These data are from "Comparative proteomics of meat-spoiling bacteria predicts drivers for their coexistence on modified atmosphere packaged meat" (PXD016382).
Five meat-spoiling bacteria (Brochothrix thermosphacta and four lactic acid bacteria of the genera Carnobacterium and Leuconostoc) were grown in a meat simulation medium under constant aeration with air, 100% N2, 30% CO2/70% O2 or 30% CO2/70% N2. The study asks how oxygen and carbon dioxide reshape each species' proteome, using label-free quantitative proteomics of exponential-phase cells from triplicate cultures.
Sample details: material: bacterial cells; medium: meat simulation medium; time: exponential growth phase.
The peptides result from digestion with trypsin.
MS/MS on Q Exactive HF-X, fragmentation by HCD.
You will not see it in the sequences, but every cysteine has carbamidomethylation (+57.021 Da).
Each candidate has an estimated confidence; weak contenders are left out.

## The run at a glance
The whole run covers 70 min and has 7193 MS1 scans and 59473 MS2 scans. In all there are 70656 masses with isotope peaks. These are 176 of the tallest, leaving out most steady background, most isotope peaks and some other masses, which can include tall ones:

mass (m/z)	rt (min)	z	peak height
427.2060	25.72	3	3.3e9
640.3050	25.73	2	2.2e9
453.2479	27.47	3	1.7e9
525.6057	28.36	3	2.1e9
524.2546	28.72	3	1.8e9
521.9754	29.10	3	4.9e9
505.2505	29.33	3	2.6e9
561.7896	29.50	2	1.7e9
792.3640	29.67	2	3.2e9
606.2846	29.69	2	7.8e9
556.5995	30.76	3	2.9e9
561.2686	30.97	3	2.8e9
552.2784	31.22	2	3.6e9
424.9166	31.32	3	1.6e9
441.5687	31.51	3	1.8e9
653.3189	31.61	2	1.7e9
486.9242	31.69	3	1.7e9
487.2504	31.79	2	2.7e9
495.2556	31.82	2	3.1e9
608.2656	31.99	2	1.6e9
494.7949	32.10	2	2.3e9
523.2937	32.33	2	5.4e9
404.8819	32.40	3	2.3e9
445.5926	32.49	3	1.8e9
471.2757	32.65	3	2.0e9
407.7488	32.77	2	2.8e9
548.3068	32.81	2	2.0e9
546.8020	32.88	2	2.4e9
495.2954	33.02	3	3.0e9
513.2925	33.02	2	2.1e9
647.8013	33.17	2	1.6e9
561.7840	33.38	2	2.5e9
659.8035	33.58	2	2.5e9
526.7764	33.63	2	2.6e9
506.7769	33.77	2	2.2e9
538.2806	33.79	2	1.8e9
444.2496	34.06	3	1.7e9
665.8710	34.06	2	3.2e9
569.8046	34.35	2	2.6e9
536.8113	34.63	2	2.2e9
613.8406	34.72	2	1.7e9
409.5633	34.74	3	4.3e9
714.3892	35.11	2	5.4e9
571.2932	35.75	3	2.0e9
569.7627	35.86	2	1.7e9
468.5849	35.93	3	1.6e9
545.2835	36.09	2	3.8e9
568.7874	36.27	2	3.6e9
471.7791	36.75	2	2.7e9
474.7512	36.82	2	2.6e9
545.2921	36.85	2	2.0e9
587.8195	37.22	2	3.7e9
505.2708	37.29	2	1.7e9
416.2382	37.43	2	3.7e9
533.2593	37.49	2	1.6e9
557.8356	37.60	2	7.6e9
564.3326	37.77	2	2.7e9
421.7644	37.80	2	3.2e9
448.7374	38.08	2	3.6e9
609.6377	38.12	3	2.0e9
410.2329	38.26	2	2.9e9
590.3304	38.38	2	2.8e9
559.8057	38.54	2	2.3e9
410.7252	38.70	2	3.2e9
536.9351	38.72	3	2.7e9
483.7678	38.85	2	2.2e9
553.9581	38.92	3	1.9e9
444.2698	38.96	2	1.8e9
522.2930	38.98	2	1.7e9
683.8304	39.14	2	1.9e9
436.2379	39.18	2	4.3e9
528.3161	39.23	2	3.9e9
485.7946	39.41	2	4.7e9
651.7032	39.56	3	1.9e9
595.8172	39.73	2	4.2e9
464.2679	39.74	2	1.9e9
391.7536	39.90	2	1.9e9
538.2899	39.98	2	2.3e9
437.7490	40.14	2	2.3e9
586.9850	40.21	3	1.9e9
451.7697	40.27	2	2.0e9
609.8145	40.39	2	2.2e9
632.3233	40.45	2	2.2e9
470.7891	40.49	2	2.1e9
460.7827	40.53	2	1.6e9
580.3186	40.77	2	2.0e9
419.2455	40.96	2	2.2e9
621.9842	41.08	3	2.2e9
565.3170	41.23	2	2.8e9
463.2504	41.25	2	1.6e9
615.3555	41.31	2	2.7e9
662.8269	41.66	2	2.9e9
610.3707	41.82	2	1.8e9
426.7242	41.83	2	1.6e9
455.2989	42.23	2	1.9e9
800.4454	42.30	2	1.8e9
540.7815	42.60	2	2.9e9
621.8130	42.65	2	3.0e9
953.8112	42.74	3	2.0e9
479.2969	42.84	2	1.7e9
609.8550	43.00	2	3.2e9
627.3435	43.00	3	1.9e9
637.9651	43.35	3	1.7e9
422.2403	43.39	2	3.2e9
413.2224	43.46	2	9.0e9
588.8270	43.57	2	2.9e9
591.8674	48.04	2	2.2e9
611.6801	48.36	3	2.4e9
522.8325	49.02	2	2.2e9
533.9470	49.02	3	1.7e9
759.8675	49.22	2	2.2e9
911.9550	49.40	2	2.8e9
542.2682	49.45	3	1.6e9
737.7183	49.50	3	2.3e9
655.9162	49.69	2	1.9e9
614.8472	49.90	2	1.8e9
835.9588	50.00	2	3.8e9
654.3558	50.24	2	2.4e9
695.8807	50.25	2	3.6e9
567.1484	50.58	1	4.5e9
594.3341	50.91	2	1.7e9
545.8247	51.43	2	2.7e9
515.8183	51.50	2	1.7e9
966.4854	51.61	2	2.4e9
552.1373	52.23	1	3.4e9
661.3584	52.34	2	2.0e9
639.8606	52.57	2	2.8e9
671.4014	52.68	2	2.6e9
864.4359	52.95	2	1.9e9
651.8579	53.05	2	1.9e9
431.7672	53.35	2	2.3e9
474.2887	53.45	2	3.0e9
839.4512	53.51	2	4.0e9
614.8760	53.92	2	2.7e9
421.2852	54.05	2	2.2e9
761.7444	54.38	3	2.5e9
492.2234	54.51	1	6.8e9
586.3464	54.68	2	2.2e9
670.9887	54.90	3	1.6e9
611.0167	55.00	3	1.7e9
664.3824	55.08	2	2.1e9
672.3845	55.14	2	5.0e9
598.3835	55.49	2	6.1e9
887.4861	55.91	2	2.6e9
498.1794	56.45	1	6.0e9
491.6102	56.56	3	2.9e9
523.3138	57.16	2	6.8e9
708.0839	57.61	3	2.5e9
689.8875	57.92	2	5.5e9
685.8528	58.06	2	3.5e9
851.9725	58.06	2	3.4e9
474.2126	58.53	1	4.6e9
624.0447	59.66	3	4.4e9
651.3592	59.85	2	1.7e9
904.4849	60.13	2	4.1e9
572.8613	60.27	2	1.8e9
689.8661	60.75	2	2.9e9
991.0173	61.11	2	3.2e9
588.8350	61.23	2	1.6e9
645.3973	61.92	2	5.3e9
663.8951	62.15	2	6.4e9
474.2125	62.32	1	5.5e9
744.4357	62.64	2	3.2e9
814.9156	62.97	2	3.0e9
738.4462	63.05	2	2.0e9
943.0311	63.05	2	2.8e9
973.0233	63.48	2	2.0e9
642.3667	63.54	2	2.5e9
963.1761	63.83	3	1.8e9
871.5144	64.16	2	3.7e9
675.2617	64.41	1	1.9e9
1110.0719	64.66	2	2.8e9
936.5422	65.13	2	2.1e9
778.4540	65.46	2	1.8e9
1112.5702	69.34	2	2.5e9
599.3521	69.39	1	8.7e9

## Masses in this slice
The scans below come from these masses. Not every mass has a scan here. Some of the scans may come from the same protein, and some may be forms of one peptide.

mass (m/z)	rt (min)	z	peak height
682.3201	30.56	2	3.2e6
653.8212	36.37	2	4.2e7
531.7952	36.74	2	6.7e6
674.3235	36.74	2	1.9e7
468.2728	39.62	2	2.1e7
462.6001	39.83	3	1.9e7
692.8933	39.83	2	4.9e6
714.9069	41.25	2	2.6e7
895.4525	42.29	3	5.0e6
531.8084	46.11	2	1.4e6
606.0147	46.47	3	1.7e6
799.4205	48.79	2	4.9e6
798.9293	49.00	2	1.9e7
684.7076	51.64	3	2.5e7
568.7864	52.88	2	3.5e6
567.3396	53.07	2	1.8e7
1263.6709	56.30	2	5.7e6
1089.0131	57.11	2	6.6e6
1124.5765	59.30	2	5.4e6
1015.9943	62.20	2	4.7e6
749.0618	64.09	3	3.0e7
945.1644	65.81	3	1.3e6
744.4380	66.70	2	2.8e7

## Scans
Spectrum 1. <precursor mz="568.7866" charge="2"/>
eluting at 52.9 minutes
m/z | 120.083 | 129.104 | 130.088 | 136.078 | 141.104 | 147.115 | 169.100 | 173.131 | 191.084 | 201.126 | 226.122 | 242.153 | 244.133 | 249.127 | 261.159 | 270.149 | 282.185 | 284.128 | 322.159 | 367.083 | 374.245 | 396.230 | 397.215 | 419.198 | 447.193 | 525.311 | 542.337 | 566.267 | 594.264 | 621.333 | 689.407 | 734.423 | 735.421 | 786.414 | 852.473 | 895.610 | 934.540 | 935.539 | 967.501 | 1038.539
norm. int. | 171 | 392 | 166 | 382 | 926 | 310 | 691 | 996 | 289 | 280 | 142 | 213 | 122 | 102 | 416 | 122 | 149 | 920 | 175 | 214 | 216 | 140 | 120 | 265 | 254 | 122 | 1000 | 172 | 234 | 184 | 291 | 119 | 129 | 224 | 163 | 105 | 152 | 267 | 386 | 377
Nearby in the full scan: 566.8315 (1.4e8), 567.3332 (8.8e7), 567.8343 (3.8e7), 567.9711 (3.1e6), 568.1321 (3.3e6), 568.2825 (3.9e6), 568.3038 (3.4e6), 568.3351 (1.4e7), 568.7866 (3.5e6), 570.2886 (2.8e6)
Peptide call: YWFETYVK with an M+1 precursor
ID confidence: tentative, 40%
Alternatives: something else (tentative, 60%)
From: Uncharacterized protein (CKN69_12795, A0A7Z8CWR6), if the peptide is right
Annotation:
147.12	y1
786.41	y6
130.09	y1-NH3
621.33	y5-H2O
322.16	a2
120.08	F immonium
136.08	Y immonium

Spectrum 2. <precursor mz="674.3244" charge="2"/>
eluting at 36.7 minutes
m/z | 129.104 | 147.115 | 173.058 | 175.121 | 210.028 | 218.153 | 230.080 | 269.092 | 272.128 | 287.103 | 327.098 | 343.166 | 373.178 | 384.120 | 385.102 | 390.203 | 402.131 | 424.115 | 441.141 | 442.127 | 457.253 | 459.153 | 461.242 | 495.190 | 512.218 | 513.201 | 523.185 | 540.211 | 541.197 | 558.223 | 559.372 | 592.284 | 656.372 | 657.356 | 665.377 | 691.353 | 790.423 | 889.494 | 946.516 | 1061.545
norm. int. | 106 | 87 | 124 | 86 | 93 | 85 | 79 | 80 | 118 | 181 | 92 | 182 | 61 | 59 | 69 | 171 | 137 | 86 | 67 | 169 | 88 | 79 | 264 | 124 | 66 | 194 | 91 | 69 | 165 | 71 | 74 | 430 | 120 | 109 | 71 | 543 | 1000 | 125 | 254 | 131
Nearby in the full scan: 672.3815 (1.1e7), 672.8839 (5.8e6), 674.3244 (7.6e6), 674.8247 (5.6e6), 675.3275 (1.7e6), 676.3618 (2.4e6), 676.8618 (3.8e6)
Peptide call: DGNDGVVVMANEK
ID confidence: firm, 99%
From: Beta-lactamase-related domain-containing protein (CKN69_05765, A0A7Z8CYU7)
Annotation:
147.12	y1
390.20	y3
461.24	y4
592.28	y5
691.35	y6
790.42	y7
889.49	y8
946.52	y9
1061.55	y10
173.06	b2
287.10	b3
402.13	b4
459.15	b5
558.22	b6
129.10	y1-H2O
373.18	y3-NH3
269.09	b3-H2O
384.12	b4-H2O
385.10	b4-NH3
441.14	b5-H2O
442.13	b5-NH3
540.21	b6-H2O
541.20	b6-NH3
230.08	int. ND
272.13	int. DGV

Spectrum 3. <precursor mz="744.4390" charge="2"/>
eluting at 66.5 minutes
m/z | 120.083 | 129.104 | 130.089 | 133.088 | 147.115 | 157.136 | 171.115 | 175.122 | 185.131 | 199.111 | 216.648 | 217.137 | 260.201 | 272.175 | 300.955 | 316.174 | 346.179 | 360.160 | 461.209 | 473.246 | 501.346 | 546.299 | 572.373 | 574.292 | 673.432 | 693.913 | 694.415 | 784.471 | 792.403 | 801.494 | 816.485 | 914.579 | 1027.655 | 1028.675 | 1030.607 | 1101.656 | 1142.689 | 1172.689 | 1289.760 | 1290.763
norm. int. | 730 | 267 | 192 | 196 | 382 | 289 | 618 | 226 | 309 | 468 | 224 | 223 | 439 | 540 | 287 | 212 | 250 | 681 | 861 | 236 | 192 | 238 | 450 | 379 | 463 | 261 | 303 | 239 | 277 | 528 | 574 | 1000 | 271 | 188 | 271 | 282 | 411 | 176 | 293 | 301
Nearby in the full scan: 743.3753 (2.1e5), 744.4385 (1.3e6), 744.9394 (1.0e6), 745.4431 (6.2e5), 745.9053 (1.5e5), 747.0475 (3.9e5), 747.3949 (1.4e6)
Peptide call: TPFDILQTAGAILK
ID confidence: firm, 99%
From: Beta-lactamase-related domain-containing protein (CKN69_05765, A0A7Z8CYU7)
Annotation:
147.12	y1
260.20	y2
501.35	y5
673.43	y7
801.49	y8
914.58	y9
1027.66	y10
1142.69	y11
1289.76	y12
693.91	y13++
199.11	b2
346.18	b3
461.21	b4
574.29	b5
129.10	y1-H2O
130.09	y1-NH3
784.47	y8-NH3
171.12	a2
546.30	a5
360.16	int. PFD
473.25	int. PFDI
120.08	F immonium
694.42	y13++ isotope
1290.76	y12 isotope
Likely interfering peptide: AIMAATLGNLFIPR (2+), giving y1 175.12, b2 185.13, y2 272.18, b3 316.17, y7 816.49, y10 1101.66, y11 1172.69

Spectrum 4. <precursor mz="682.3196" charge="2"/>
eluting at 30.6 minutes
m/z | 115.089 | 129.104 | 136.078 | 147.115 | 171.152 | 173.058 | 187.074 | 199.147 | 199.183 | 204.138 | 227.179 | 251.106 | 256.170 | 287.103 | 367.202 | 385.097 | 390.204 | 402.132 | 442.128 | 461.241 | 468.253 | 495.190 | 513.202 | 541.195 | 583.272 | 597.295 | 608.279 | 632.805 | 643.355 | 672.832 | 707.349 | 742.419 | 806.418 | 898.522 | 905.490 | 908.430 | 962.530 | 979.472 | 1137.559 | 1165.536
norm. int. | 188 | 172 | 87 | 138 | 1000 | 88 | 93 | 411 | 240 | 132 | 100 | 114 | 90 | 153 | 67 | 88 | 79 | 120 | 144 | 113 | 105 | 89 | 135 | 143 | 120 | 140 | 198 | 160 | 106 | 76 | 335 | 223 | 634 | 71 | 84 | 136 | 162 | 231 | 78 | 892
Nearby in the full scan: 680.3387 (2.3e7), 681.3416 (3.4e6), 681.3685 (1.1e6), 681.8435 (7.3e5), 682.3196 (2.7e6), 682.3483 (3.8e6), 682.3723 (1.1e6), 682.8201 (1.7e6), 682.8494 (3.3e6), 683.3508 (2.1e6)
Against scan 2, the neutral mass is about 15.99 Da heavier. The peaks in common include scan 2's b2, b3, b4, y1, y3 and y4. Shifted by that mass: that scan's y5 to 608.28, y6 to 707.35, y7 to 806.42, y8 to 905.49.
Peptide call: DGNDGVVVM(+15.99)ANEK
ID confidence: firm, 99%
From: Beta-lactamase-related domain-containing protein (CKN69_05765, A0A7Z8CYU7)
Annotation:
147.12	y1
390.20	y3
461.24	y4
608.28	y5
707.35	y6
806.42	y7
905.49	y8
173.06	b2
287.10	b3
402.13	b4
129.10	y1-H2O
643.36	y6-CH4SO
742.42	y7-CH4SO
442.13	b5-NH3
541.20	b6-NH3
256.17	int. GVV

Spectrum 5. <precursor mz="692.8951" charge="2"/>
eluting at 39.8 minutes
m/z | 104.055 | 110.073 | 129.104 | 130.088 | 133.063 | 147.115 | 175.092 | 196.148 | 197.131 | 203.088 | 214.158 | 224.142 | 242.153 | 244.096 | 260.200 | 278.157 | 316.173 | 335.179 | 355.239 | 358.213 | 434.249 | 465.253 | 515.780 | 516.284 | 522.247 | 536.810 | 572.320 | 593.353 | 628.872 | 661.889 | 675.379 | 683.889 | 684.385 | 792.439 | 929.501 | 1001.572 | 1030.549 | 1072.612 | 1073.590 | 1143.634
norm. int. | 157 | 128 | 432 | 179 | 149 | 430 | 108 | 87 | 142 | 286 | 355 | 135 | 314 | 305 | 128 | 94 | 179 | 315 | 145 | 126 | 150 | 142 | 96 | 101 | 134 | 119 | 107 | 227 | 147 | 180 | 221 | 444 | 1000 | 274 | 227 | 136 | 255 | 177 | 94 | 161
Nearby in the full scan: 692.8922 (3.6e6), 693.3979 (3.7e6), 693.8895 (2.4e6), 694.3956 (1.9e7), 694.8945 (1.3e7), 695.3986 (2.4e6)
Peptide call: QLLTHTSGIVGMK
ID confidence: firm, 99%
From: Beta-lactamase-related domain-containing protein (CKN69_05765, A0A7Z8CYU7)
Annotation:
147.12	y1
278.16	y2
335.18	y3
434.25	y4
792.44	y8
929.50	y9
465.25	y9++
1030.55	y10
515.78	y10++
1143.63	y11
572.32	y11++
242.15	b2
355.24	b3
593.35	b5
129.10	y1-H2O
130.09	y1-NH3
224.14	b2-H2O
214.16	a2
683.89	parent-H2O++
684.39	parent-NH3++
104.06	M immonium
110.07	H immonium
516.28	y10++ isotope

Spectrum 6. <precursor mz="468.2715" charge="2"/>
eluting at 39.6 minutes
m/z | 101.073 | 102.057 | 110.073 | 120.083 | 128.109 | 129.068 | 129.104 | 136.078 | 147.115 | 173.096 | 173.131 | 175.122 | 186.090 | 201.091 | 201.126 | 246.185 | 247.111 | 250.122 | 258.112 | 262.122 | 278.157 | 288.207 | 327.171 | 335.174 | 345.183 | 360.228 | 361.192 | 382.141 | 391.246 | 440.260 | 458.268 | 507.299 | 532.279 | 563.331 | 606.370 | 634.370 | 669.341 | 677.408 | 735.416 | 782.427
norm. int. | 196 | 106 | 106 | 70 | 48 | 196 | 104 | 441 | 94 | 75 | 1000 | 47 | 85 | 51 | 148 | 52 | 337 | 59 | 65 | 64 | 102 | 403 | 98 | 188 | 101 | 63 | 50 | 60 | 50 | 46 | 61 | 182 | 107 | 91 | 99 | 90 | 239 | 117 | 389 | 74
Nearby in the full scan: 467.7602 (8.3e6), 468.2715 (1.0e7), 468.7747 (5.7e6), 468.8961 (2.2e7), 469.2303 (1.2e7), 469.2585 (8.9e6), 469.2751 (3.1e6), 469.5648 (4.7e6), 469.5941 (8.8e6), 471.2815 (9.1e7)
Peptide call: SITATAIMK
ID confidence: firm, 99%
From: Beta-lactamase-related domain-containing protein (CKN69_05765, A0A7Z8CYU7)
Annotation:
147.12	y1
278.16	y2
391.25	y3
563.33	y5
634.37	y6
735.42	y7
201.13	b2
129.10	y1-H2O
173.13	a2
345.18	int. TATA
Likely interfering peptide: GAEAVFNVK (2+), giving b2 129.07, y2 246.19, b3 258.11, y3 360.23, y4 507.30, y5 606.37, y6 677.41

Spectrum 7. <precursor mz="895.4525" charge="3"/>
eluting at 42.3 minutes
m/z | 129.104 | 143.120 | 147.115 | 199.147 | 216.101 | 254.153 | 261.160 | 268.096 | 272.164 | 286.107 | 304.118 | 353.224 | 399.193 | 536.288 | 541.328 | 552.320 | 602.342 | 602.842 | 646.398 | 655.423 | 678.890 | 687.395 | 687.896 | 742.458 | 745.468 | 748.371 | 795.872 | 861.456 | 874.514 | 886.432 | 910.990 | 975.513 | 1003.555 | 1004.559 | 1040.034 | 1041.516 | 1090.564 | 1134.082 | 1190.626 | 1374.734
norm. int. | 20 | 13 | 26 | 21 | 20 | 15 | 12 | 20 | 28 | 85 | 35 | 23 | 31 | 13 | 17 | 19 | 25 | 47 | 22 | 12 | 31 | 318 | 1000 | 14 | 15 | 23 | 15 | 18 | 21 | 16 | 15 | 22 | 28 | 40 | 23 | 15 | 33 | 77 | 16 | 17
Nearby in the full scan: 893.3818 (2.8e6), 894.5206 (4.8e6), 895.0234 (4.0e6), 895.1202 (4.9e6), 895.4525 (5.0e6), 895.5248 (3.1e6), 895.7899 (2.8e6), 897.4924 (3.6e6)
Peptide call: DSTLSTEEVTHDEASPNKSPLNALK with an M+1 precursor
ID confidence: good, 90%
From: Uncharacterized protein (CKN69_12795, A0A7Z8CWR6)
Annotation:
147.12	y1
655.42	y6
742.46	y7
541.33	y10++
861.46	y16++
910.99	y17++
975.51	y18++
1040.03	y19++
1090.56	y20++
1134.08	y21++
1190.63	y22++
304.12	b3
129.10	y1-H2O
286.11	b3-H2O
399.19	b4-H2O

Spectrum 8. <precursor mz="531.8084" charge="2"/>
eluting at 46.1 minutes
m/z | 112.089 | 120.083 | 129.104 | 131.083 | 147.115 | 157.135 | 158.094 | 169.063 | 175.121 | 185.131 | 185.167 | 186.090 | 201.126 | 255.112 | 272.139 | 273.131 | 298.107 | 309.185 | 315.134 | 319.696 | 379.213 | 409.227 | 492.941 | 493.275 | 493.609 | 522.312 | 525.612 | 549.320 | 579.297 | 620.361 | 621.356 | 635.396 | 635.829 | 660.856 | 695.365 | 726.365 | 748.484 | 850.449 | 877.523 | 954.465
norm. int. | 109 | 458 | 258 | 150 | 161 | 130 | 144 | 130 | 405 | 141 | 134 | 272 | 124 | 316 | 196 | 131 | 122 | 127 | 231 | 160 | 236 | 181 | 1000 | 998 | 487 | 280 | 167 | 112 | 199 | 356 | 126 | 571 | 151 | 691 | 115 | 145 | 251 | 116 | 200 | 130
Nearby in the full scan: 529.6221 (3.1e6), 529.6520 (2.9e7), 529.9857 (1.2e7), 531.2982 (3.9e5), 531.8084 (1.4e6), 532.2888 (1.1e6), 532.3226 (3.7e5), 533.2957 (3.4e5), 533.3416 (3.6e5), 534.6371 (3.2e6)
Peptide call: ANEILLAYR
ID confidence: firm, 99%
From: Uncharacterized protein (CKN69_12795, A0A7Z8CWR6)
Annotation:
175.12	y1
409.23	y3
522.31	y4
635.40	y5
748.48	y6
877.52	y7
186.09	b2
315.13	b3
169.06	b2-NH3
298.11	b3-NH3
158.09	a2
112.09	R-NH3 immonium

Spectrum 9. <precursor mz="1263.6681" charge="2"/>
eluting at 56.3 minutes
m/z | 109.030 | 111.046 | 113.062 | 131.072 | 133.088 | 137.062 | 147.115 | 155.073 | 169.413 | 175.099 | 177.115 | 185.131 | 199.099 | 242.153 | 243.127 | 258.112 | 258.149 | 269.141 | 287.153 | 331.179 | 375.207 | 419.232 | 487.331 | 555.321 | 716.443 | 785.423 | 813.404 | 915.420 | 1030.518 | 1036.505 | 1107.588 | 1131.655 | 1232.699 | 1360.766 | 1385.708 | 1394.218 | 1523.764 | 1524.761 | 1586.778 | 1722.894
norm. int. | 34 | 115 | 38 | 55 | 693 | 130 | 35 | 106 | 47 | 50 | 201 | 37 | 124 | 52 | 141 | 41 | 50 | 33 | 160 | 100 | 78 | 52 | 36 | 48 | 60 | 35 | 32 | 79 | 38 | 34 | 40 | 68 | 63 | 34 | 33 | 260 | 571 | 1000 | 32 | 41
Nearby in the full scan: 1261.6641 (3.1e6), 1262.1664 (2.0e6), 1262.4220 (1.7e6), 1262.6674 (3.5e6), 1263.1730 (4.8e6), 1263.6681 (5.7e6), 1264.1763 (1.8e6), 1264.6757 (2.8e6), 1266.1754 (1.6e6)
Peptide call: ALIQEFTGSSMQTGGSTLTQQLVK with an M+1 precursor
ID confidence: good, 90%
From: Uncharacterized protein (CKN69_12795, A0A7Z8CWR6)
Annotation:
147.12	y1
487.33	y4
716.44	y6
1131.66	y11
1232.70	y12
1360.77	y13
1722.89	y17
185.13	b2
555.32	b5
785.42	b7-H2O

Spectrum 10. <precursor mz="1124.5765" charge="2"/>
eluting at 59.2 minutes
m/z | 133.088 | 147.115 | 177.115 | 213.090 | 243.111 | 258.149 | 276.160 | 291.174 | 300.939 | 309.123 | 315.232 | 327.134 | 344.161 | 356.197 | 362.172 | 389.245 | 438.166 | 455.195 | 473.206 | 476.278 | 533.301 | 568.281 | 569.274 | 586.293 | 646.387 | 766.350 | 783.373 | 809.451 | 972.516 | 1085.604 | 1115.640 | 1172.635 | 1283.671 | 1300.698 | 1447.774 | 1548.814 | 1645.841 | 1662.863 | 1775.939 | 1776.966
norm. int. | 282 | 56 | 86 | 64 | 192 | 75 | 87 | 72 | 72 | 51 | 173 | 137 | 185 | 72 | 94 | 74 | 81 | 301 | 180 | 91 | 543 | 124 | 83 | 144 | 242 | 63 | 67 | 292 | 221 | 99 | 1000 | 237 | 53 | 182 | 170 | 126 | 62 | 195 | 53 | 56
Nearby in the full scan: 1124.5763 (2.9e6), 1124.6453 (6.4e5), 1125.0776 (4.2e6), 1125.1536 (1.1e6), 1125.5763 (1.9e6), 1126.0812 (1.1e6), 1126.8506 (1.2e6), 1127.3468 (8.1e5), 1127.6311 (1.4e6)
Peptide call: ETNQLNTFQSLYYIGSIEK
ID confidence: firm, 99%
From: Beta-lactamase-related domain-containing protein (CKN69_05765, A0A7Z8CYU7)
Annotation:
147.12	y1
276.16	y2
389.25	y3
476.28	y4
533.30	y5
646.39	y6
809.45	y7
972.52	y8
1085.60	y9
1172.64	y10
1300.70	y11
1447.77	y12
1548.81	y13
1662.86	y14
1775.94	y15
473.21	b4
586.29	b5
258.15	y2-H2O
1283.67	y11-NH3
1645.84	y14-NH3
213.09	b2-H2O
327.13	b3-H2O
455.20	b4-H2O
568.28	b5-H2O
783.37	b7-H2O
243.11	int. NQ
344.16	int. TNQ
356.20	int. NQL

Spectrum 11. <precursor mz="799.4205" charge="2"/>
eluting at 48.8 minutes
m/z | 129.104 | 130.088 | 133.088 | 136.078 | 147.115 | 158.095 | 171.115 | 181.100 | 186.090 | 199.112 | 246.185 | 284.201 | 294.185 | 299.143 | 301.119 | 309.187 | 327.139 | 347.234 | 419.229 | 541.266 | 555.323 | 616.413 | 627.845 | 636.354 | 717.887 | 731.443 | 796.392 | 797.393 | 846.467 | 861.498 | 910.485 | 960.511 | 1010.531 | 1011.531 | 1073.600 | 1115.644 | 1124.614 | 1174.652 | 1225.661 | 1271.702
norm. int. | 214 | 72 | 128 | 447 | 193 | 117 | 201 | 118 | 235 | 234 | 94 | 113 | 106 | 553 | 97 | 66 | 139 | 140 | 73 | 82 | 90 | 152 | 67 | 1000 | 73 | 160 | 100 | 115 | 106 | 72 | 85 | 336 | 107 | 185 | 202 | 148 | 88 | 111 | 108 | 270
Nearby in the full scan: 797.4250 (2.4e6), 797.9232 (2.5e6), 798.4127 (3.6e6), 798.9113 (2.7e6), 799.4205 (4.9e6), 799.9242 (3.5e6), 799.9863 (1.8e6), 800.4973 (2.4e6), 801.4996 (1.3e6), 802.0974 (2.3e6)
Peptide call: YYPTINDN(+0.98)GVITVK
ID confidence: firm, 99%
From: Beta-lactamase-related domain-containing protein (CKN69_05765, A0A7Z8CYU7)
Annotation:
147.12	y1
246.19	y2
347.23	y3
616.41	y6
731.44	y7
846.47	y8
960.51	y9
1073.60	y10
1174.65	y11
1271.70	y12
636.35	y12++
717.89	y13++
327.14	b2
129.10	y1-H2O
130.09	y1-NH3
627.85	y12-NH3++
299.14	a2
171.12	int. PT-CO
181.10	int. PT-H2O
199.11	int. PT
541.27	int. PTIND
136.08	Y immonium

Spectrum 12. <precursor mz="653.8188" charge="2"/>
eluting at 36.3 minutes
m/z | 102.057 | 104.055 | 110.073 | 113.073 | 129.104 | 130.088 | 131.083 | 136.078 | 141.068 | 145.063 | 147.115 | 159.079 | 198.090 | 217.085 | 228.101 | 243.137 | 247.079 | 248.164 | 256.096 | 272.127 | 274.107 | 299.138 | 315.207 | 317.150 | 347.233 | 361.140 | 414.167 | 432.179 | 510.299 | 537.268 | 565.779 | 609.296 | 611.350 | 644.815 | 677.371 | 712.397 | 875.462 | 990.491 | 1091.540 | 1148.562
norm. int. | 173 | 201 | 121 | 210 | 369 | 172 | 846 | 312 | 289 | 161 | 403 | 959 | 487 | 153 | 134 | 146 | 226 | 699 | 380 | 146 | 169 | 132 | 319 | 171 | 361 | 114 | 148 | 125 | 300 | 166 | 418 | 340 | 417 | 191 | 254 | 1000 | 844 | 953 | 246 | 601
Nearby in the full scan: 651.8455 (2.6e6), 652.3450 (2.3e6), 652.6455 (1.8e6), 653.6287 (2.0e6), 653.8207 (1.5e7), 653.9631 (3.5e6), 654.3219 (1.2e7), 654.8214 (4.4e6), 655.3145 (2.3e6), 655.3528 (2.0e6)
Peptide call: ASGTDYTTYVTK
ID confidence: firm, 99%
From: a variant or close relative of Beta-lactamase-related domain-containing protein (CKN69_05765, A0A7Z8CYU7)
Annotation:
147.12	y1
248.16	y2
347.23	y3
510.30	y4
611.35	y5
712.40	y6
875.46	y7
990.49	y8
1091.54	y9
1148.56	y10
159.08	b2
317.15	b4
432.18	b5
129.10	y1-H2O
130.09	y1-NH3
537.27	y9-H2O++
565.78	y10-H2O++
609.30	y11-H2O++
141.07	b2-H2O
198.09	b3-H2O
299.14	b4-H2O
414.17	b5-H2O
131.08	a2
644.82	parent-H2O++
145.06	int. SG
217.09	int. TD
256.10	int. GTD-H2O
274.11	int. GTD
361.14	int. SGTD
136.08	Y immonium

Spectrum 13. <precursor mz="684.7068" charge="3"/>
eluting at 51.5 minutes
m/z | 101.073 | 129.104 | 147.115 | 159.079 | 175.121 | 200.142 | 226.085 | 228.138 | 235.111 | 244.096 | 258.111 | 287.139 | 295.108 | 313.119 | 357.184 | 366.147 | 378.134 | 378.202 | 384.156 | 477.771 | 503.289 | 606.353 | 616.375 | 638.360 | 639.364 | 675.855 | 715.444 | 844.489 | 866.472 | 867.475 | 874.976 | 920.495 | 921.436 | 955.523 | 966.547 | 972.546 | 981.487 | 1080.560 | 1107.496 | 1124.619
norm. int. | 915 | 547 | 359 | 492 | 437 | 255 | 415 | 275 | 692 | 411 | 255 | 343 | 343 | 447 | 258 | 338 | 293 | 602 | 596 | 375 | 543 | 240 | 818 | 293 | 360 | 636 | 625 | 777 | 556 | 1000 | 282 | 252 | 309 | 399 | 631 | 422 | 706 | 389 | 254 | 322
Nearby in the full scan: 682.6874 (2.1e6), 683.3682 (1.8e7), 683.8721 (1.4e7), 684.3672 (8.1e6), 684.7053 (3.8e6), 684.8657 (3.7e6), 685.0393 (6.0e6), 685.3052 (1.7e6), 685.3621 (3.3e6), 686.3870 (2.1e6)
Peptide call: TGQQVTHTGAVQEVLDQLK
ID confidence: firm, 99%
From: Beta-lactamase-related domain-containing protein (CKN69_05765, A0A7Z8CYU7)
Annotation:
147.12	y1
503.29	y4
616.38	y5
715.44	y6
844.49	y7
972.55	y8
159.08	b2
287.14	b3
981.49	b10
1080.56	b11
129.10	y1-H2O
955.52	y8-NH3
477.77	y8-H2O++
874.98	y16-NH3++
228.14	int. GAV
357.18	int. VQE
101.07	Q immonium

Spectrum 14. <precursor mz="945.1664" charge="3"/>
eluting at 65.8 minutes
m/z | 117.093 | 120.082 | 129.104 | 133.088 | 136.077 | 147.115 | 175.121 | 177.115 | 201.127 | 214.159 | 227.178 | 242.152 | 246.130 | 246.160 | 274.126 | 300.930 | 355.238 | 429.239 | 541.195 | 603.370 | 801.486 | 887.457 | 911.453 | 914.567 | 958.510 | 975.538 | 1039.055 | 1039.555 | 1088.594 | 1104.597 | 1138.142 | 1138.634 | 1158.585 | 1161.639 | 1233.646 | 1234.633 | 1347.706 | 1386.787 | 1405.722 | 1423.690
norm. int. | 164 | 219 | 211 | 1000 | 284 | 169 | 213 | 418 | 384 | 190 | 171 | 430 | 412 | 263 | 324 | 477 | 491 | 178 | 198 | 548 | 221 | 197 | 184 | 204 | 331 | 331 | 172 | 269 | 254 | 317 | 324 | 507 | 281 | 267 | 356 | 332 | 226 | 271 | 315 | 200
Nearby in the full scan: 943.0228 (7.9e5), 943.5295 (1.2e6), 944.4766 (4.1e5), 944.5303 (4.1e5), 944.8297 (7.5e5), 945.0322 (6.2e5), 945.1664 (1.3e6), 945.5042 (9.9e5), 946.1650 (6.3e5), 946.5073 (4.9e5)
Peptide call: DGNDGVVVM(+15.99)ANEKTPFDILQTAGAILK with an M+1 precursor
ID confidence: fair, 80%
Alternatives: DGN(+0.98)DGVVVM(+15.99)ANEKTPFDILQTAGAILK (speculative, 10%)
From: Beta-lactamase-related domain-containing protein (CKN69_05765, A0A7Z8CYU7)
Annotation (top candidate):
147.12	y1
801.49	y8
914.57	y9
1386.79	y13
1039.06	y19++
1088.59	y20++
1138.14	y21++
129.10	y1-H2O
541.20	b6-NH3
120.08	F immonium
1039.56	y19++ isotope
1138.63	y21++ isotope

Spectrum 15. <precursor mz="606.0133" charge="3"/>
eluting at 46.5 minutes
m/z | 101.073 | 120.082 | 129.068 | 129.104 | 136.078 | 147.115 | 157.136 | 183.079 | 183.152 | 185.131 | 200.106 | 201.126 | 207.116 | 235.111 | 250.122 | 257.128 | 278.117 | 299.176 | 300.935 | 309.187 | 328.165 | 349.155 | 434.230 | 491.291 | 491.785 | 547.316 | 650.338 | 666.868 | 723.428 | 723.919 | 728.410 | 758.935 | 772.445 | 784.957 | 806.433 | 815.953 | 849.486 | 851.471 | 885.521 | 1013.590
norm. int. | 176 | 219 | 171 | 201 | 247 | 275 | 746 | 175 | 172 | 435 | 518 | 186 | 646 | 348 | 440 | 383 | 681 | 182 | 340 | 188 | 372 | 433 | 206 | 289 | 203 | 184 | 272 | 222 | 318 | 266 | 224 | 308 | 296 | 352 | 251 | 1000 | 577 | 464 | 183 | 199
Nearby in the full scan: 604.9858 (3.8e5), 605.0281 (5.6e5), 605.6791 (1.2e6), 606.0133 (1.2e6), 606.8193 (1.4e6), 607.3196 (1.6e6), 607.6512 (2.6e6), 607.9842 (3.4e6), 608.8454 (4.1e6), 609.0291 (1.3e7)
Peptide call: LANAINRVDSTILGTEK with an M+1 precursor
ID confidence: good, 90%
From: Uncharacterized protein (CKN69_12795, A0A7Z8CWR6)
Annotation:
147.12	y1
434.23	y4
547.32	y5
666.87	y12++
758.94	y14++
815.95	y15++
851.47	y16++
185.13	b2
299.18	b3
129.10	y1-H2O
157.14	a2
257.13	int. ANA

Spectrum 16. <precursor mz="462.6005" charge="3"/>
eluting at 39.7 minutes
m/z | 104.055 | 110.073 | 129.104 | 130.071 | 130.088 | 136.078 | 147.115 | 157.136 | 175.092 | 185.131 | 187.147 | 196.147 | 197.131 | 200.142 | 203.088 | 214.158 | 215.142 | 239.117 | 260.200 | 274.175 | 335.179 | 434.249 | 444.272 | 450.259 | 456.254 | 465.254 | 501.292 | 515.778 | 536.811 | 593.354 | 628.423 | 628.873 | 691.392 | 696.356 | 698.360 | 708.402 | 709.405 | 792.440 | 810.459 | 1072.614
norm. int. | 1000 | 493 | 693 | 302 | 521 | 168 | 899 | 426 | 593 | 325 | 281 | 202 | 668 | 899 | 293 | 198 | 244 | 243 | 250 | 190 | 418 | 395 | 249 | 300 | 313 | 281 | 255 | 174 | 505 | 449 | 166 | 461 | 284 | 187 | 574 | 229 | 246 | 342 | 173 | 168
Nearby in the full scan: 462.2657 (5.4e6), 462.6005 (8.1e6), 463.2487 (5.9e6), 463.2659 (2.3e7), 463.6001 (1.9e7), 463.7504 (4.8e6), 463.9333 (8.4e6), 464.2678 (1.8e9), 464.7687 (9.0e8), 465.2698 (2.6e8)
Peptide call: QLLTHTSGIVGMK with an M+1 precursor
ID confidence: firm, 99%
From: Beta-lactamase-related domain-containing protein (CKN69_05765, A0A7Z8CYU7)
Annotation:
147.12	y1
335.18	y3
434.25	y4
274.18	y5++
691.39	y7
792.44	y8
465.25	y9++
515.78	y10++
593.35	b5
129.10	y1-H2O
130.09	y1-NH3
214.16	a2
104.06	M immonium
110.07	H immonium

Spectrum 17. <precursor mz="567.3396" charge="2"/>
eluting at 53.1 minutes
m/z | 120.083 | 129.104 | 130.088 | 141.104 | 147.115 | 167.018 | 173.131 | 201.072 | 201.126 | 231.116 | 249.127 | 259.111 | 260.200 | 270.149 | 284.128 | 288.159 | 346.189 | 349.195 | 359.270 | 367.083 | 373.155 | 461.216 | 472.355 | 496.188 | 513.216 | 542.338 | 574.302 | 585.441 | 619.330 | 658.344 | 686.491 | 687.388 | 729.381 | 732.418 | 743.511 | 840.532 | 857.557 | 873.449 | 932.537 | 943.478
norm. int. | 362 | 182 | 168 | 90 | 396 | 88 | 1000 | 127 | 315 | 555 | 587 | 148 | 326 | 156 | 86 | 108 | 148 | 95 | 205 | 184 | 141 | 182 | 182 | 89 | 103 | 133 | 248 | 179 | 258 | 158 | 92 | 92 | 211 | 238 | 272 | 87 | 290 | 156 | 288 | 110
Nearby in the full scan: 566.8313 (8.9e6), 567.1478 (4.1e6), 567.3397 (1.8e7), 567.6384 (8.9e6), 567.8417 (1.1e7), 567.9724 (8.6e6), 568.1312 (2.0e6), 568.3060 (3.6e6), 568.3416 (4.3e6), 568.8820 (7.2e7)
Peptide call: EFNGTLLVIK
ID confidence: firm, 99%
From: Beta-lactamase-related domain-containing protein (CKN69_05765, A0A7Z8CYU7)
Annotation:
147.12	y1
260.20	y2
359.27	y3
472.36	y4
585.44	y5
686.49	y6
743.51	y7
857.56	y8
129.10	y1-H2O
130.09	y1-NH3
840.53	y8-NH3
259.11	b2-H2O
373.16	b3-H2O
249.13	a2
120.08	F immonium
Likely interfering peptide: RMLQEAVDALIDNGR (3+), giving y3 346.19, y4 461.22, y5 574.30, b5 658.34, y6 687.39, b6 729.38, y8 873.45, b8 943.48

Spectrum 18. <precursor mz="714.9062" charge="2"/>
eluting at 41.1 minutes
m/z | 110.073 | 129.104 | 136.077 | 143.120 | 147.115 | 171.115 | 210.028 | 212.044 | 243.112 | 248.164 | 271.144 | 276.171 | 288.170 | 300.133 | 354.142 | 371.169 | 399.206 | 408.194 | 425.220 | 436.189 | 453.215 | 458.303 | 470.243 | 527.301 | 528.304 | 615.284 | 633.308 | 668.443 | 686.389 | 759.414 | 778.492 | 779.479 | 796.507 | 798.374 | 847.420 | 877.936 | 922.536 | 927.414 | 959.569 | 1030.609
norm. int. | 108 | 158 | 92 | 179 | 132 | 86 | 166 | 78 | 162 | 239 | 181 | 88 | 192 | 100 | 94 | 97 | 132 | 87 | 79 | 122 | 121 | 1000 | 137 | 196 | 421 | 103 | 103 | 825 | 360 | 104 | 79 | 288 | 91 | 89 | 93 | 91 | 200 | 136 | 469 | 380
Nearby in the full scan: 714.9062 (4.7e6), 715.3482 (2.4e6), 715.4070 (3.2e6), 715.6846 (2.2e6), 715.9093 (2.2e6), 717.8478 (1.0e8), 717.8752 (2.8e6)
Peptide call: VGNQAYQPLPITK
ID confidence: firm, 99%
From: Beta-lactamase-related domain-containing protein (CKN69_05765, A0A7Z8CYU7)
Annotation:
147.12	y1
248.16	y2
458.30	y4
668.44	y6
796.51	y7
959.57	y8
1030.61	y9
271.14	b3
399.21	b4
470.24	b5
633.31	b6
778.49	y7-H2O
779.48	y7-NH3
453.22	b5-NH3
129.10	a2
243.11	int. NQ
300.13	int. GNQ
136.08	Y immonium

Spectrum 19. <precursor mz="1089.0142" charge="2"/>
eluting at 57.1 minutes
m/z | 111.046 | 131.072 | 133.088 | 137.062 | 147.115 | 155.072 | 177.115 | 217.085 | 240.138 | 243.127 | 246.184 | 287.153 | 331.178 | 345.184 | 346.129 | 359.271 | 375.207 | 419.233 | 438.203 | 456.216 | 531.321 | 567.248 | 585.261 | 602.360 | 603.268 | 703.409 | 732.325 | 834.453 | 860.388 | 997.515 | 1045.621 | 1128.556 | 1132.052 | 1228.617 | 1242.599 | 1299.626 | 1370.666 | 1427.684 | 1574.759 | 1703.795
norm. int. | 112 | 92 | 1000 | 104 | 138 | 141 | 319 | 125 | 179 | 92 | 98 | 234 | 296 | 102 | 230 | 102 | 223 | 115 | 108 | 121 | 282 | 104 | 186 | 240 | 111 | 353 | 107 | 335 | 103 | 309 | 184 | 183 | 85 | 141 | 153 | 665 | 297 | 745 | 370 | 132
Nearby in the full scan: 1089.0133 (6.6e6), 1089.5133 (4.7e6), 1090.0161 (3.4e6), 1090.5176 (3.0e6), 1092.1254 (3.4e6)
Peptide call: GSLSEEFGAGNMYMTAGDLVK
ID confidence: firm, 99%
From: Beta-lactamase-related domain-containing protein (CKN69_05765, A0A7Z8CYU7)
Annotation:
147.12	y1
246.18	y2
359.27	y3
531.32	y5
602.36	y6
703.41	y7
834.45	y8
997.52	y9
1128.56	y10
1242.60	y11
1299.63	y12
1370.67	y13
1427.68	y14
1574.76	y15
1703.80	y16
345.18	b4
603.27	b6
240.14	b3-H2O
456.22	b5-H2O
585.26	b6-H2O
732.33	b7-H2O
860.39	b9-H2O
217.09	int. SE
346.13	int. SEE

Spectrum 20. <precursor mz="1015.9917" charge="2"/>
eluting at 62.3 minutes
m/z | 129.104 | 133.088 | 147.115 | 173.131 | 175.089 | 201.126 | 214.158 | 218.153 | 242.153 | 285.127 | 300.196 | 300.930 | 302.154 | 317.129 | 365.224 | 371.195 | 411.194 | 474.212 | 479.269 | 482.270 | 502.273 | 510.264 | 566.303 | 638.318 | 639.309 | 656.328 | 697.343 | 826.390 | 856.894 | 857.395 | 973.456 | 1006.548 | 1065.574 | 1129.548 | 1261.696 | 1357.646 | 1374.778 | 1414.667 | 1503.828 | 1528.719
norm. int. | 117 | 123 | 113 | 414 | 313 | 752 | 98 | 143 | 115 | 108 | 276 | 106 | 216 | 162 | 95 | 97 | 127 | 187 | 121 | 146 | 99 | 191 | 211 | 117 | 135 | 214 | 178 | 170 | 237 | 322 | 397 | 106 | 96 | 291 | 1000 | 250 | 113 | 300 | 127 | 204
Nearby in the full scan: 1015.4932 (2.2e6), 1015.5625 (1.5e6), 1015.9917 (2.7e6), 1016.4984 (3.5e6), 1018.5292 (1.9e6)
Peptide call: unidentified

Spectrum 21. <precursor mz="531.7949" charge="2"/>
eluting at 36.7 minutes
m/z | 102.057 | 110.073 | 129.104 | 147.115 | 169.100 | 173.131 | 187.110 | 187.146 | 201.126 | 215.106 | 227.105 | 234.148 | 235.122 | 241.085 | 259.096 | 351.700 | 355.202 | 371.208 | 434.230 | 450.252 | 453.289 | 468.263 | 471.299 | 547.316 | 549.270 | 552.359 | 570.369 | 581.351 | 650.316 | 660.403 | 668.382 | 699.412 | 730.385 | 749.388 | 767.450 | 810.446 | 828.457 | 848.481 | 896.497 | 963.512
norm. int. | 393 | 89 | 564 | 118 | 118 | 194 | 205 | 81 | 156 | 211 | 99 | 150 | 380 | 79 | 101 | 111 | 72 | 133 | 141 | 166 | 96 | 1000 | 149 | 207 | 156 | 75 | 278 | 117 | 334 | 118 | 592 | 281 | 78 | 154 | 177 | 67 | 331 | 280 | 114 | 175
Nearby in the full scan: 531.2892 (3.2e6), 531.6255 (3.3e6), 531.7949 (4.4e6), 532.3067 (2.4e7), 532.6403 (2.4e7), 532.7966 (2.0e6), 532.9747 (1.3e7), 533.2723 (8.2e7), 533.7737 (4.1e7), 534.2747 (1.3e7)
Peptide call: VDSTILGTEK
ID confidence: firm, 99%
From: Uncharacterized protein (CKN69_12795, A0A7Z8CWR6)
Annotation:
147.12	y1
434.23	y4
547.32	y5
660.40	y6
848.48	y8
963.51	y9
215.11	b2
129.10	y1-H2O
187.11	a2
102.06	E immonium
Likely interfering peptide: KLGATVEEVSLPHSK (3+), giving y2 234.15, y3 371.21, y4 468.26, b5 471.30, b6 570.37, y5 581.35, y6 668.38, b7 699.41, y7 767.45, b8 828.46, y8 896.50

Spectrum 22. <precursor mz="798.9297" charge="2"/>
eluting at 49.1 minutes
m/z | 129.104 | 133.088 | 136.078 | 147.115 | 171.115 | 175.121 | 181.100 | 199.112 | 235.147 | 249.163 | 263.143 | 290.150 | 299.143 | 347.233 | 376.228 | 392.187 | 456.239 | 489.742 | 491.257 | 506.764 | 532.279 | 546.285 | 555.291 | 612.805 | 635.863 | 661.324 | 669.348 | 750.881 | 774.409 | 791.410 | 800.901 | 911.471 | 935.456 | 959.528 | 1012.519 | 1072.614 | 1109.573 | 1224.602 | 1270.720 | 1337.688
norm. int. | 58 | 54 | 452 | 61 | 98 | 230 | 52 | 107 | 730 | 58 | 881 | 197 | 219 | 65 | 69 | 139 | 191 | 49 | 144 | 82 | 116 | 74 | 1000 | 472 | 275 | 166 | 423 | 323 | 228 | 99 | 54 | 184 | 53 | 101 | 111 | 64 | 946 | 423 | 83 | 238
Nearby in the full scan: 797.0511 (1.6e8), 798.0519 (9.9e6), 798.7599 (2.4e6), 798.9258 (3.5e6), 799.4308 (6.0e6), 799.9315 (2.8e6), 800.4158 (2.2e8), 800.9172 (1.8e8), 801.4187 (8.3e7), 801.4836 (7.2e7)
Against scan 11, this peptide measures about 0.98 Da lighter. Shared peaks include that scan's y1 and y3. Shifted by that mass, divided by the ion's charge: scan 11's y9 to 959.53, y10 to 1072.61, y12 to 1270.72, y12++ to 635.86.
Peptide call: YYPTINDNGVITVK
ID confidence: good, 90%
From: Beta-lactamase-related domain-containing protein (CKN69_05765, A0A7Z8CYU7)
Annotation:
147.12	y1
347.23	y3
959.53	y9
1072.61	y10
1270.72	y12
635.86	y12++
129.10	y1-H2O
299.14	a2
136.08	Y immonium

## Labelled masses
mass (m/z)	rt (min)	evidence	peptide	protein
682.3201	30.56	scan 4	DGNDGVVVM(+15.99)ANEK	Beta-lactamase-related domain-containing protein (A0A7Z8CYU7)
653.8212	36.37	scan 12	ASGTDYTTYVTK	a variant or close relative of Beta-lactamase-related domain-containing protein (A0A7Z8CYU7)
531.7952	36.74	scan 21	VDSTILGTEK	Uncharacterized protein (A0A7Z8CWR6)
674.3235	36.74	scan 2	DGNDGVVVMANEK	Beta-lactamase-related domain-containing protein (A0A7Z8CYU7)
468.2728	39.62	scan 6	SITATAIMK	Beta-lactamase-related domain-containing protein (A0A7Z8CYU7)
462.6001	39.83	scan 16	QLLTHTSGIVGMK with an M+1 precursor	Beta-lactamase-related domain-containing protein (A0A7Z8CYU7)
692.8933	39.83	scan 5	QLLTHTSGIVGMK	Beta-lactamase-related domain-containing protein (A0A7Z8CYU7)
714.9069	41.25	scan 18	VGNQAYQPLPITK	Beta-lactamase-related domain-containing protein (A0A7Z8CYU7)
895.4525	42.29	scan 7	DSTLSTEEVTHDEASPNKSPLNALK with an M+1 precursor	Uncharacterized protein (A0A7Z8CWR6)
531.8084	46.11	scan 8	ANEILLAYR	Uncharacterized protein (A0A7Z8CWR6)
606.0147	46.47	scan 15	LANAINRVDSTILGTEK with an M+1 precursor	Uncharacterized protein (A0A7Z8CWR6)
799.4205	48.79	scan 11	YYPTINDN(+0.98)GVITVK	Beta-lactamase-related domain-containing protein (A0A7Z8CYU7)
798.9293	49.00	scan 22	YYPTINDNGVITVK	Beta-lactamase-related domain-containing protein (A0A7Z8CYU7)
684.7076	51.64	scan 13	TGQQVTHTGAVQEVLDQLK	Beta-lactamase-related domain-containing protein (A0A7Z8CYU7)
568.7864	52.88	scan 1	YWFETYVK with an M+1 precursor (only a guess)	Uncharacterized protein (A0A7Z8CWR6), if the peptide is right
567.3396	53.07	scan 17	EFNGTLLVIK	Beta-lactamase-related domain-containing protein (A0A7Z8CYU7)
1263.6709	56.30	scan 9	ALIQEFTGSSMQTGGSTLTQQLVK with an M+1 precursor	Uncharacterized protein (A0A7Z8CWR6)
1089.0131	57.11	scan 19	GSLSEEFGAGNMYMTAGDLVK	Beta-lactamase-related domain-containing protein (A0A7Z8CYU7)
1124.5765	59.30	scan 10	ETNQLNTFQSLYYIGSIEK	Beta-lactamase-related domain-containing protein (A0A7Z8CYU7)
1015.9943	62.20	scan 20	no label	-
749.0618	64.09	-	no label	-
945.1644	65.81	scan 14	DGNDGVVVM(+15.99)ANEKTPFDILQTAGAILK with an M+1 precursor (uncertain)	Beta-lactamase-related domain-containing protein (A0A7Z8CYU7)
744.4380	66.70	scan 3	TPFDILQTAGAILK	Beta-lactamase-related domain-containing protein (A0A7Z8CYU7)

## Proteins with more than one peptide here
- Scans 2, 3, 4, 5, 6, 10, 11, 12, 13, 14, 16, 17, 18, 19 and 22: 12 peptides of Beta-lactamase-related domain-containing protein (CKN69_05765, A0A7Z8CYU7) or of its close relatives.
- Scans 7, 8, 9, 15 and 21: 5 peptides of Uncharacterized protein (CKN69_12795, A0A7Z8CWR6). These scans cover residues 44-68, 225-248, 262-270 and 787-803 of its 945 residues. Scan 1 may belong here too.